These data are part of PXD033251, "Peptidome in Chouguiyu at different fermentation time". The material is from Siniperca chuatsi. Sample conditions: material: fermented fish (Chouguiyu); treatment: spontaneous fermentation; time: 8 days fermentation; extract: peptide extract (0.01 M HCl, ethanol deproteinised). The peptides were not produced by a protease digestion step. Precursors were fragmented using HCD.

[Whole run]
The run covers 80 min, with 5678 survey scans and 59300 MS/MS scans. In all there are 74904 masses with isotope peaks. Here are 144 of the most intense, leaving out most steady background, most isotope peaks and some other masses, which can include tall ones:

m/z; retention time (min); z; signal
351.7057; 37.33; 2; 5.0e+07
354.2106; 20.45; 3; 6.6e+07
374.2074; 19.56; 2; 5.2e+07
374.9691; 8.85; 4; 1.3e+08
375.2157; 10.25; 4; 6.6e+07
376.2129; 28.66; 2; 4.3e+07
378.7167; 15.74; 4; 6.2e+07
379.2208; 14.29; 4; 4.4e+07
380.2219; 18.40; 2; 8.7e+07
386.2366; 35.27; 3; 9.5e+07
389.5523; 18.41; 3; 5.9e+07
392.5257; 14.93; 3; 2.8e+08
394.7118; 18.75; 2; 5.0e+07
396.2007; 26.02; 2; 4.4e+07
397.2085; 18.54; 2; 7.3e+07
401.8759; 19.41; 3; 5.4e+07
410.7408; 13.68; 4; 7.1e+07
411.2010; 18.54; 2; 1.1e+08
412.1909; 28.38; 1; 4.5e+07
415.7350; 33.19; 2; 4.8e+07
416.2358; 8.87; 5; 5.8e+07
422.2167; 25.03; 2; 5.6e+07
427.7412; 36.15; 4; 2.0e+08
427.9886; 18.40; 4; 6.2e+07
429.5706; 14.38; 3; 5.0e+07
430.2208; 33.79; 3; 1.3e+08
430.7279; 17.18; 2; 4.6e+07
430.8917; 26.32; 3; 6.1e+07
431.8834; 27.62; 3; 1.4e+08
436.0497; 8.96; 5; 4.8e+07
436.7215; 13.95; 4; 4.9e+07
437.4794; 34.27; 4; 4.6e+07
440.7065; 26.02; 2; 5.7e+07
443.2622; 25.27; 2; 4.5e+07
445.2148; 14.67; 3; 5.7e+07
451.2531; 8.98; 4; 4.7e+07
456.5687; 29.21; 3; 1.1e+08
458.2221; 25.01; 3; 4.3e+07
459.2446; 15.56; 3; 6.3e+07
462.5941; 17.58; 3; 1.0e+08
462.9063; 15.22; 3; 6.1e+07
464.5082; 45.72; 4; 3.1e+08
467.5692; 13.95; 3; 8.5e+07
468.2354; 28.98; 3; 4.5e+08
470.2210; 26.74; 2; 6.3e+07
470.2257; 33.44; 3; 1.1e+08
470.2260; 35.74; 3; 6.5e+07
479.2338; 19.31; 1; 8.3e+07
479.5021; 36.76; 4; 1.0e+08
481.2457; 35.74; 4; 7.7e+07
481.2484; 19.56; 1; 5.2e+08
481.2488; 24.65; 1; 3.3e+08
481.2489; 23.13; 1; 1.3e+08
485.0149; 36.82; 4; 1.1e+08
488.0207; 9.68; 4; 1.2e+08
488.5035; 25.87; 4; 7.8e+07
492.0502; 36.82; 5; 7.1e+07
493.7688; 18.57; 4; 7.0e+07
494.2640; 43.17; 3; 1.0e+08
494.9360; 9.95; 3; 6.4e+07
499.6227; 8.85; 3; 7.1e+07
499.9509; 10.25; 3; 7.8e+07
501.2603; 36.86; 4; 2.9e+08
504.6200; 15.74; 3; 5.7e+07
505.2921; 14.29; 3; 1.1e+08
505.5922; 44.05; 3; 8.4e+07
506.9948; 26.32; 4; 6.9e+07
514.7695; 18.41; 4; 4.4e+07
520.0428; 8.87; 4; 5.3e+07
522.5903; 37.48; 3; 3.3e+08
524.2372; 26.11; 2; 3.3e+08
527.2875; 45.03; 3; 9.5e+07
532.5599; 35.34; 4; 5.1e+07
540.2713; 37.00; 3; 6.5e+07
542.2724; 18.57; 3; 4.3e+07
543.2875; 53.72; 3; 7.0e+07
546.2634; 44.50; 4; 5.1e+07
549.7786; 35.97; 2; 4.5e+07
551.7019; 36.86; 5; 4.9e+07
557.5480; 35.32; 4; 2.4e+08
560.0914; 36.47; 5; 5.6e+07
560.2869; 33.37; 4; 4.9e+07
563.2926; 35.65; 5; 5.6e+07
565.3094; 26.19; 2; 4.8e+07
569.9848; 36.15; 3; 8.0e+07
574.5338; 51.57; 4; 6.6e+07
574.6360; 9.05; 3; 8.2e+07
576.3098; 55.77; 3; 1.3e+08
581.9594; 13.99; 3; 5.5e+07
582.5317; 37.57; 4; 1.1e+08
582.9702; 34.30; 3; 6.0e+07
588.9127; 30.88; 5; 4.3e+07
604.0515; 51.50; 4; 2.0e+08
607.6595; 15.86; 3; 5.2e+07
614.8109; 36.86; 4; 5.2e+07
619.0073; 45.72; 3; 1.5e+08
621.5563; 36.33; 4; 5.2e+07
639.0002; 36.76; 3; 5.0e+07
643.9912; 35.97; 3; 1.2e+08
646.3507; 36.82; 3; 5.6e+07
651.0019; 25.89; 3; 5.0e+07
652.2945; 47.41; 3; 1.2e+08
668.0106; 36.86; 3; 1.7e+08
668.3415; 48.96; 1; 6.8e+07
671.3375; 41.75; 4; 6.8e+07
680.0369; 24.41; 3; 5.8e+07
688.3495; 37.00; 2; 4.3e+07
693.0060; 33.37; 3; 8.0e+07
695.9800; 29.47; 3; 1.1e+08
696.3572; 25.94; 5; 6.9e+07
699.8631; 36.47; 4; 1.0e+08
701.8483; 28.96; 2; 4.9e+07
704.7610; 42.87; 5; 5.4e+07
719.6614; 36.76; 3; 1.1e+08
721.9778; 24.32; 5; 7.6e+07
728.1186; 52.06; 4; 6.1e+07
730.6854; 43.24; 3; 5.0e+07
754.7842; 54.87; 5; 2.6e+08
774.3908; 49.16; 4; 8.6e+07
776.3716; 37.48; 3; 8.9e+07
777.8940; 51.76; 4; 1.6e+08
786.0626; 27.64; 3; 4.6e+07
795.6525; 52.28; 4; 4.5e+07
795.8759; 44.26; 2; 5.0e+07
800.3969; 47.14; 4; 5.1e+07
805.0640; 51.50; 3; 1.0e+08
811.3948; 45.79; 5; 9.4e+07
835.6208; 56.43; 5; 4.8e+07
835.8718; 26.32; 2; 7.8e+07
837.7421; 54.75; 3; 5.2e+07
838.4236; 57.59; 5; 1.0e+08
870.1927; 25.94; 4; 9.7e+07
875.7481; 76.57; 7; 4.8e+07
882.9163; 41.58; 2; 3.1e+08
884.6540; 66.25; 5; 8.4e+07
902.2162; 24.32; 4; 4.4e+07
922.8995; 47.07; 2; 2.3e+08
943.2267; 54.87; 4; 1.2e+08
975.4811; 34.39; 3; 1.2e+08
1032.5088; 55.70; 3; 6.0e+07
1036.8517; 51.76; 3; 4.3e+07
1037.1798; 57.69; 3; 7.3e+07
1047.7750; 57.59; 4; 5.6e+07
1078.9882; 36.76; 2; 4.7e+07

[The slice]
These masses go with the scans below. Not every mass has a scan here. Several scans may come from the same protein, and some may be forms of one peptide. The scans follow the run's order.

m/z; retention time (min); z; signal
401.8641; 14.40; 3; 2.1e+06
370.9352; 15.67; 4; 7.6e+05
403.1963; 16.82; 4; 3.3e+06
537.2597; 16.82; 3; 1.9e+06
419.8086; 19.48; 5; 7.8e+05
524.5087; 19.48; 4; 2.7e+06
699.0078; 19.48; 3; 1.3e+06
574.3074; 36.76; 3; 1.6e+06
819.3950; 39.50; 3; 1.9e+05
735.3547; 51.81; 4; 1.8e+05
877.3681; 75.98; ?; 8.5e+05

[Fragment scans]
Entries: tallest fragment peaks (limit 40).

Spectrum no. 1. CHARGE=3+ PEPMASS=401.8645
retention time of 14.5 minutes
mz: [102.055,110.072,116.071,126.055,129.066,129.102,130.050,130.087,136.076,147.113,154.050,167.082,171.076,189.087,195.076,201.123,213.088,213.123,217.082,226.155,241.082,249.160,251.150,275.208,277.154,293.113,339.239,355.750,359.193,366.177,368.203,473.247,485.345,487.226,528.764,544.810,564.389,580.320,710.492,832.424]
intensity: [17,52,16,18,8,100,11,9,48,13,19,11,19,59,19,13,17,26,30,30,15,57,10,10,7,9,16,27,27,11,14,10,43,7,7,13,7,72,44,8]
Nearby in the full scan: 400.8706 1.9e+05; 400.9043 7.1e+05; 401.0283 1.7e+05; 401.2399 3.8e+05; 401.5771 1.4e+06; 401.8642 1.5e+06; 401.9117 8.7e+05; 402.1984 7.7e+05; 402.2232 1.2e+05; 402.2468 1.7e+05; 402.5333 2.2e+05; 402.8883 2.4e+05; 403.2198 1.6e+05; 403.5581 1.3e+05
Rank 1: EEDIHPRNPP - 99%
From: Fast skeletal muscle myosin heavy chain isoform 3 (G0YU50, Siniperca chuatsi)
Peak labels: 116.071 y1 +P, 213.123 y2 +P, 580.320 y5 +PRN, 359.193 y6 2+ +H, 473.247 y8 2+ +DI, 528.764 y9-H2O 2+, 241.082 b2-H2O, 487.226 b8-H2O 2+, 102.055 a1, 366.177 int(DIH), 368.203 int(PRN), 110.072 immonium H

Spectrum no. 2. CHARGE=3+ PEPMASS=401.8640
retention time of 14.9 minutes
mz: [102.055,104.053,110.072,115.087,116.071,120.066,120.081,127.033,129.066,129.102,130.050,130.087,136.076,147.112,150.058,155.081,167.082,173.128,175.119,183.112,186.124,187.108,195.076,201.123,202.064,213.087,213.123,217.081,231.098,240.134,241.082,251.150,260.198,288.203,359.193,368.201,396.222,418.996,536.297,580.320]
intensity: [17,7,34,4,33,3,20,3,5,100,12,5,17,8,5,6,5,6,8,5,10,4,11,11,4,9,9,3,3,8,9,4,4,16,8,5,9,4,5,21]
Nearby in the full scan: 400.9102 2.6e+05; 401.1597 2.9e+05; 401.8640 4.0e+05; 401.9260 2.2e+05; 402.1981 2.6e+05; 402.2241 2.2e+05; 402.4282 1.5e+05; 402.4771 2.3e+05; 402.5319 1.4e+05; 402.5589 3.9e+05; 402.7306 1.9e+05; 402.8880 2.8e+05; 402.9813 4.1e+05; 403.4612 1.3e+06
Same precursor as scan 1 and at about the same time. Shared peaks include that scan's y1, y2, y5 and y6 2+.
Rank 1: EEDIHPRNPP - 90%
From: Fast skeletal muscle myosin heavy chain isoform 3 (G0YU50, Siniperca chuatsi)
Peak labels: 116.071 y1 +P, 213.123 y2 +P, 580.320 y5 +PRN, 359.193 y6 2+ +H, 241.082 b2-H2O, 102.055 a1, 231.098 a2, 368.201 int(PRN), 110.072 immonium H

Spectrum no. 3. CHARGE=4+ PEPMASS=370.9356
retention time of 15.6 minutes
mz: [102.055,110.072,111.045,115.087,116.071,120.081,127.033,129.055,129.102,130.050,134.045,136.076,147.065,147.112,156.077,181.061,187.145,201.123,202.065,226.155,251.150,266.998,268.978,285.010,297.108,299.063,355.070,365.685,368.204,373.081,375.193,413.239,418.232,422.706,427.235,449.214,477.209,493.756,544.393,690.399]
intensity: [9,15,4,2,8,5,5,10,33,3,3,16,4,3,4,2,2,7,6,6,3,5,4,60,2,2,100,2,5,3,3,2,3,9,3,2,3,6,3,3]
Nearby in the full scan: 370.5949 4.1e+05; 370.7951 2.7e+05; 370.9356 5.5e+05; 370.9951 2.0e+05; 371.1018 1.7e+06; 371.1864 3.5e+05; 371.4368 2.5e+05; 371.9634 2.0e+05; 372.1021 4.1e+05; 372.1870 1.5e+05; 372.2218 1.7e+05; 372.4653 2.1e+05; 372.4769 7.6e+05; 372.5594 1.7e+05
Rank 1: EDIHPRNPPKYD - 80%
From: Fast skeletal muscle myosin heavy chain isoform 3 (G0YU50, Siniperca chuatsi), if the peptide is right
Peak labels: 134.045 y1 +D, 297.108 y2 +Y, 493.756 y8 2+, 375.193 y9 3+ +H, 477.209 b4-H2O, 365.685 b6-H2O 2+, 422.706 b7-H2O 2+, 102.055 a1, 110.072 immonium H, 136.076 immonium Y

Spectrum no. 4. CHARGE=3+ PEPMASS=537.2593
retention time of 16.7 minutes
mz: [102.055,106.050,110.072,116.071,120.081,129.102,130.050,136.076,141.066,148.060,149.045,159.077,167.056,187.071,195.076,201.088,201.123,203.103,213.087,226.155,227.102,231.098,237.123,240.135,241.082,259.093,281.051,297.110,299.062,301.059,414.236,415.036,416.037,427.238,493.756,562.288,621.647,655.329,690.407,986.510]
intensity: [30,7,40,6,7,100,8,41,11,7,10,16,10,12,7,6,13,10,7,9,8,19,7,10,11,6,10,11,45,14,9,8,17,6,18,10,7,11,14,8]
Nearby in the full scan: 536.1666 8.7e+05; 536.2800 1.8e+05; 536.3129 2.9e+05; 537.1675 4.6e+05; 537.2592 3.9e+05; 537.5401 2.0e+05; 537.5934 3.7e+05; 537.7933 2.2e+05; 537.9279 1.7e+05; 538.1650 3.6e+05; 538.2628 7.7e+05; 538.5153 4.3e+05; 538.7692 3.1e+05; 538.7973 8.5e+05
Rank 1: EEDIHPRNPPKYD - 90%
From: Fast skeletal muscle myosin heavy chain isoform 3 (G0YU50, Siniperca chuatsi)
Peak labels: 297.110 y2 +YD, 986.510 y8, 493.756 y8 2+, 562.288 y9 2+ +H, 259.093 b2 +EE, 241.082 b2-H2O, 102.055 a1, 231.098 a2, 690.407 int(PRNPPK), 110.072 immonium H, 136.076 immonium Y

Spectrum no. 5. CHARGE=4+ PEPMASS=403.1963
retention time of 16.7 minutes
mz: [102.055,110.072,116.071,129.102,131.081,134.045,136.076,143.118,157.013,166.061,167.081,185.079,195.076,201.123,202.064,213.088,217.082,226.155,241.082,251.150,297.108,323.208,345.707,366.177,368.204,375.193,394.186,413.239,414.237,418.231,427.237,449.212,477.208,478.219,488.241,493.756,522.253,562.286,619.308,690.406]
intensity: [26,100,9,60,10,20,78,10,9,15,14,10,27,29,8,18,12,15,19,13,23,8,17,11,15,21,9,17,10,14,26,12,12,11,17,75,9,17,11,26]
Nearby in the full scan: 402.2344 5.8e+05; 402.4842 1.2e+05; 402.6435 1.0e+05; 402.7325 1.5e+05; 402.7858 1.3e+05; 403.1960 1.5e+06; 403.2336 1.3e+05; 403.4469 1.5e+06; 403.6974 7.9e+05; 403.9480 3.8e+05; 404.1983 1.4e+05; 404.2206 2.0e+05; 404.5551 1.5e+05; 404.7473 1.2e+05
The same neutral mass as scan 4, at another charge and at about the same time. Recurring here: that scan's y2, y8 2+ and y9 2+.
Rank 1: EEDIHPRNPPKYD - 99%
From: Fast skeletal muscle myosin heavy chain isoform 3 (G0YU50, Siniperca chuatsi)
Peak labels: 134.045 y1 +D, 297.108 y2 +Y, 522.253 y4 +PK, 619.308 y5 +P, 493.756 y8 2+ +PRN, 562.286 y9 2+ +H, 375.193 y9 3+, 241.082 b2-H2O, 102.055 a1, 226.155 int(PK), 251.150 int(IH), 323.208 int(PPK), 366.177 int(DIH), 368.204 int(PRN), 690.406 int(PRNPPK), 110.072 immonium H, 136.076 immonium Y

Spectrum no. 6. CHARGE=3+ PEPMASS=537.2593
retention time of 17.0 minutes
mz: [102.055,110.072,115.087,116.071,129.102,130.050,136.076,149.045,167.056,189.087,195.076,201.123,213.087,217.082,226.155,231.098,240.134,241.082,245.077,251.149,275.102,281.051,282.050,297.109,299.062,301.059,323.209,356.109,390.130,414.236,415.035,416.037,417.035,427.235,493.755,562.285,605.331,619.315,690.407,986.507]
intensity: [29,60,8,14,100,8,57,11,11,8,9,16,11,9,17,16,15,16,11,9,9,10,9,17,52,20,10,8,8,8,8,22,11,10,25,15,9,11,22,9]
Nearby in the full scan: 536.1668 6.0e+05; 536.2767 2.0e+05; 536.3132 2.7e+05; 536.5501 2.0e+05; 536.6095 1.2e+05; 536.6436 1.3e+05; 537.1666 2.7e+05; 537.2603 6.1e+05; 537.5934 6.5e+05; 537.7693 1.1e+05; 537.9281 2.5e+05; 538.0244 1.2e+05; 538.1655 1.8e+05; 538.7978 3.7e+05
The same precursor as scan 4 and at about the same time. Shared peaks include scan 4's y2, y8, y8 2+ and y9 2+.
Rank 1: EEDIHPRNPPKYD - 90%
From: Fast skeletal muscle myosin heavy chain isoform 3 (G0YU50, Siniperca chuatsi)
Peak labels: 297.109 y2 +YD, 619.315 y5 +PPK, 986.507 y8 +PRN, 493.755 y8 2+, 562.285 y9 2+ +H, 241.082 b2-H2O, 356.109 b3-H2O, 102.055 a1, 231.098 a2, 323.209 int(PPK), 690.407 int(PRNPPK), 110.072 immonium H, 136.076 immonium Y

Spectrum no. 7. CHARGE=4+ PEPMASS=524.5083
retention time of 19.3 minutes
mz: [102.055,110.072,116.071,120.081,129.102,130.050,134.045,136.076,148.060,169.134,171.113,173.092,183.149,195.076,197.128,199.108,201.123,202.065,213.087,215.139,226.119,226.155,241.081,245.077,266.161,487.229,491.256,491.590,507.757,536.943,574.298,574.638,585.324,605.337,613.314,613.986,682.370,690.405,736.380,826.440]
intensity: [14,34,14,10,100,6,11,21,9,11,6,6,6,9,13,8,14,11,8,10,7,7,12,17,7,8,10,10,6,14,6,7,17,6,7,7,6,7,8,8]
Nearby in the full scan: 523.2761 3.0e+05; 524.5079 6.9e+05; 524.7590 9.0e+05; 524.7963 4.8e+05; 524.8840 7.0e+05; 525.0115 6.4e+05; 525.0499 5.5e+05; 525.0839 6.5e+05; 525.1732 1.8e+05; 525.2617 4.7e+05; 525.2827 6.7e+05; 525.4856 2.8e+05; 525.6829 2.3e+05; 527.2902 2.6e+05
Against scan 5, the neutral mass is about 485.25 Da heavier. Shared peaks include that scan's y1. Shifted by that mass, divided by the ion's charge: that scan's y8 2+ to 736.380 (y12 2+ here), y9 3+ to 536.943 (y13 3+ here).
Rank 1: EEDIHPRNPPKYDKIED - 90%
From: Fast skeletal muscle myosin heavy chain isoform 3 (G0YU50, Siniperca chuatsi)
Peak labels: 134.045 y1 +D, 736.380 y12 2+, 491.256 y12 3+, 536.943 y13 3+ +H, 574.638 y14 3+ +I, 245.077 y2-H2O, 241.081 b2-H2O, 487.229 b8-H2O 2+, 102.055 a1, 690.405 int(PRNPPK), 110.072 immonium H, 136.076 immonium Y, 491.590 y12 3+ M+1

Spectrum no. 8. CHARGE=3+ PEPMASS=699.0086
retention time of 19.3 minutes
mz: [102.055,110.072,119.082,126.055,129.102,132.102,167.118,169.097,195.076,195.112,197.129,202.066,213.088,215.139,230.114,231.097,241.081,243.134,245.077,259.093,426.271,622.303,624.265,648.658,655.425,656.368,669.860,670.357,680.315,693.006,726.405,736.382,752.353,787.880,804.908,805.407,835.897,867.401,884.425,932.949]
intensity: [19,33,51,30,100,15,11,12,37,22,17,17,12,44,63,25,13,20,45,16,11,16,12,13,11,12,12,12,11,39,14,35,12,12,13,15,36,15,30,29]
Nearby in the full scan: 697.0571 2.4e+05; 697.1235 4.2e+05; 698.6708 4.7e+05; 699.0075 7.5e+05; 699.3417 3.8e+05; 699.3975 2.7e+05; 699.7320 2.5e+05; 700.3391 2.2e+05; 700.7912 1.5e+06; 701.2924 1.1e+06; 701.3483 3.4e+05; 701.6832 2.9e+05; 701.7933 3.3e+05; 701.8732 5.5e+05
Compared with scan 4, this peptide measures about 485.25 Da heavier. Recurring here: scan 4's b2. Moved by the same mass, divided by the ion's charge: that scan's y8 2+ to 736.382 (y12 2+ here), y9 2+ to 804.908 (y13 2+ here).
Rank 1: EEDIHPRNPPKYDKIED - 60%
From: Fast skeletal muscle myosin heavy chain isoform 3 (G0YU50, Siniperca chuatsi), if the peptide is right
Peak labels: 736.382 y12 2+, 804.908 y13 2+ +H, 259.093 b2 +EE, 624.265 b5 +DIH, 245.077 y2-H2O, 241.081 b2-H2O, 787.880 b13-NH3 2+, 102.055 a1, 231.097 a2, 693.006 parent-H2O 3+, 110.072 immonium H, 805.407 y13 2+ M+1

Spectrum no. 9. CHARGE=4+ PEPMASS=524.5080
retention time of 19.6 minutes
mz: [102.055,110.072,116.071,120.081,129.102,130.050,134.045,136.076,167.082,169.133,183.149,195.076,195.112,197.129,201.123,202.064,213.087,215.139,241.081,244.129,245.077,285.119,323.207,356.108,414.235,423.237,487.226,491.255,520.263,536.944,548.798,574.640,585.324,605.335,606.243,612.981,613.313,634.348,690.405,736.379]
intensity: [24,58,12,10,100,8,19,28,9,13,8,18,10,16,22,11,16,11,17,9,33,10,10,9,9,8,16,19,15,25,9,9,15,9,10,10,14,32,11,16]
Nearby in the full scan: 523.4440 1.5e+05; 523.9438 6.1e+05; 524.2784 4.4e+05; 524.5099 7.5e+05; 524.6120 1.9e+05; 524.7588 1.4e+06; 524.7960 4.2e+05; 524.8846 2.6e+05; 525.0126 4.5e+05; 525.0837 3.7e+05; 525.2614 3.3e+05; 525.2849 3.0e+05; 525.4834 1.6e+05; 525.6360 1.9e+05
The same precursor as scan 7 and at about the same time. Recurring here: scan 7's y1, y12 2+, y12 3+, y13 3+ and y14 3+.
Rank 1: EEDIHPRNPPKYDKIED - 90%
From: Fast skeletal muscle myosin heavy chain isoform 3 (G0YU50, Siniperca chuatsi)
Peak labels: 134.045 y1 +D, 736.379 y12 2+, 491.255 y12 3+, 536.944 y13 3+ +H, 574.640 y14 3+ +I, 612.981 y15 3+ +D, 245.077 y2-H2O, 241.081 b2-H2O, 356.108 b3-H2O, 606.243 b5-H2O, 487.226 b8-H2O 2+, 102.055 a1, 195.112 int(PP), 244.129 int(DK), 323.207 int(PPK), 690.405 int(PRNPPK), 110.072 immonium H, 136.076 immonium Y, 613.313 y15 3+ M+1

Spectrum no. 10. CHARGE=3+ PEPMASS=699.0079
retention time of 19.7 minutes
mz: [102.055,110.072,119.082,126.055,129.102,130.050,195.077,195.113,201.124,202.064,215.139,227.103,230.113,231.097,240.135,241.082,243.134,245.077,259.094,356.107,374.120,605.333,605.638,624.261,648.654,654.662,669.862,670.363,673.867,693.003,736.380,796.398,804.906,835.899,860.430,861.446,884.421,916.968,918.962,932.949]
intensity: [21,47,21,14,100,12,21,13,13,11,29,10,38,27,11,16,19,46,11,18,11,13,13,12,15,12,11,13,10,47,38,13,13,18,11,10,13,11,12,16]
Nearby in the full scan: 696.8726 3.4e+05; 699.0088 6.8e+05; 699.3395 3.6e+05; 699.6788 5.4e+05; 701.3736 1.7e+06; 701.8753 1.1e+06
Against scan 4, the neutral mass is about 485.25 Da heavier. Recurring here: scan 4's b2. Shifted by that mass, divided by the ion's charge: scan 4's y8 2+ to 736.380 (y12 2+ here), y9 2+ to 804.906 (y13 2+ here).
Rank 1: EEDIHPRNPPKYDKIED - 90%
From: Fast skeletal muscle myosin heavy chain isoform 3 (G0YU50, Siniperca chuatsi)
Peak labels: 736.380 y12 2+, 804.906 y13 2+ +H, 861.446 y14 2+ +I, 918.962 y15 2+ +D, 259.094 b2 +EE, 374.120 b3 +D, 624.261 b5 +IH, 860.430 b14 2+, 916.968 b15 2+ +I, 245.077 y2-H2O, 796.398 y13-NH3 2+, 241.082 b2-H2O, 356.107 b3-H2O, 102.055 a1, 231.097 a2, 693.003 parent-H2O 3+, 195.113 int(PP), 215.139 int(IE-CO), 243.134 int(IE), 110.072 immonium H

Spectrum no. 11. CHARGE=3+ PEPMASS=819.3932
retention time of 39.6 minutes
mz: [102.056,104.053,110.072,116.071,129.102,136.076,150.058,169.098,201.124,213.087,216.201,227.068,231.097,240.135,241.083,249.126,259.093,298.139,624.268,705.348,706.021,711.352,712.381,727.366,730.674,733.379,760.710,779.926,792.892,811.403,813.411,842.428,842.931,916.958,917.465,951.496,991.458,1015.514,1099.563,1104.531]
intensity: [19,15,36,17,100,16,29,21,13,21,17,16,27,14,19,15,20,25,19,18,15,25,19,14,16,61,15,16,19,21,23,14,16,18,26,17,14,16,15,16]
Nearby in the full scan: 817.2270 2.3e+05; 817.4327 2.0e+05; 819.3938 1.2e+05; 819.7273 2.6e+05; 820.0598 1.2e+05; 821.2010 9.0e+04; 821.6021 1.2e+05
Against scan 10, this peptide measures about 361.16 Da heavier. Shared peaks include scan 10's b2, b5 and b15 2+.
Rank 1: EEDIHPRNPPKYDKIEDMVM - 90%
From: Fast skeletal muscle myosin heavy chain isoform 3 (G0YU50, Siniperca chuatsi)
Peak labels: 150.058 y1 +M, 249.126 y2 +V, 259.093 b2 +EE, 624.268 b5 +DIH, 991.458 b8 +PRN, 916.958 b15 2+, 1104.531 b18 2+ +EDM, 241.083 b2-H2O, 102.056 a1, 231.097 a2, 104.053 immonium M, 110.072 immonium H, 136.076 immonium Y, 917.465 b15 2+ M+1

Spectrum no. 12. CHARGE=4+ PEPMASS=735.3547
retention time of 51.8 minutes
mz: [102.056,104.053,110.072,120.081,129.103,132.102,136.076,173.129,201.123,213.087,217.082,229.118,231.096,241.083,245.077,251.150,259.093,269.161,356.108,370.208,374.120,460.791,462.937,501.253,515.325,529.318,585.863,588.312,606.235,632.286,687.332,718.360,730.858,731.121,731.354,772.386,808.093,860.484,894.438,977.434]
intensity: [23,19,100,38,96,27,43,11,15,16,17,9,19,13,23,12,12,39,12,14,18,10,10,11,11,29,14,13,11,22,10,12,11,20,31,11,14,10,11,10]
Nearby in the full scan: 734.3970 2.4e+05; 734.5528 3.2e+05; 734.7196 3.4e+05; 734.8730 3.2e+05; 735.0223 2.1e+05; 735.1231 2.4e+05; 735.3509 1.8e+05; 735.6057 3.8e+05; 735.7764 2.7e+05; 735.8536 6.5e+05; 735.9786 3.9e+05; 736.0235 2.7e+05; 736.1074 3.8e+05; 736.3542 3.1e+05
Against scan 11, this peptide measures about 482.23 Da heavier. The peaks in common include that scan's b2. Shifted by that mass: that scan's y1 to 632.286 (y5 here), y2 to 731.354 (y6 here).
Rank 1: EEDIHPRNPPKYDKIEDMVMMTHL - 90%
From: Fast skeletal muscle myosin heavy chain isoform 3 (G0YU50, Siniperca chuatsi)
Peak labels: 132.102 y1 +L, 269.161 y2 +H, 370.208 y3 +T, 501.253 y4 +M, 632.286 y5 +M, 731.354 y6 +V, 977.434 y8 +DM, 772.386 y19 3+, 259.093 b2 +EE, 374.120 b3 +D, 251.150 y2-H2O, 241.083 b2-H2O, 356.108 b3-H2O, 102.056 a1, 231.096 a2, 730.858 parent-H2O 4+, 201.123 int(DI-CO), 217.082 int(ED-CO), 229.118 int(DI), 245.077 int(ED), 104.053 immonium M, 110.072 immonium H, 136.076 immonium Y

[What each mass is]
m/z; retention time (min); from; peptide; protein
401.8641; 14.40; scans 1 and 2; EEDIHPRNPP; Fast skeletal muscle myosin heavy chain isoform 3 (G0YU50)
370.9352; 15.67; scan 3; EDIHPRNPPKYD (uncertain); Fast skeletal muscle myosin heavy chain isoform 3 (G0YU50), if the peptide is right
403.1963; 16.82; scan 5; EEDIHPRNPPKYD; Fast skeletal muscle myosin heavy chain isoform 3 (G0YU50)
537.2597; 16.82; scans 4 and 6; EEDIHPRNPPKYD; Fast skeletal muscle myosin heavy chain isoform 3 (G0YU50)
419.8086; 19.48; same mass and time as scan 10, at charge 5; EEDIHPRNPPKYDKIED; Fast skeletal muscle myosin heavy chain isoform 3 (G0YU50)
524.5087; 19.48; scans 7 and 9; EEDIHPRNPPKYDKIED; Fast skeletal muscle myosin heavy chain isoform 3 (G0YU50)
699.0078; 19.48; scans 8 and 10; EEDIHPRNPPKYDKIED; Fast skeletal muscle myosin heavy chain isoform 3 (G0YU50)
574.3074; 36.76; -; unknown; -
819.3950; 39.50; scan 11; EEDIHPRNPPKYDKIEDMVM; Fast skeletal muscle myosin heavy chain isoform 3 (G0YU50)
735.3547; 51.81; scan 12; EEDIHPRNPPKYDKIEDMVMMTHL; Fast skeletal muscle myosin heavy chain isoform 3 (G0YU50)
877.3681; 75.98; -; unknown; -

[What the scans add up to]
- Scans 1, 2, 4, 5, 6, 7, 9, 10, 11 and 12: 5 peptides of Fast skeletal muscle myosin heavy chain isoform 3 (G0YU50, Siniperca chuatsi). These scans cover residues 74-97 of its 1937 residues. Scans 3 and 8 may belong here too.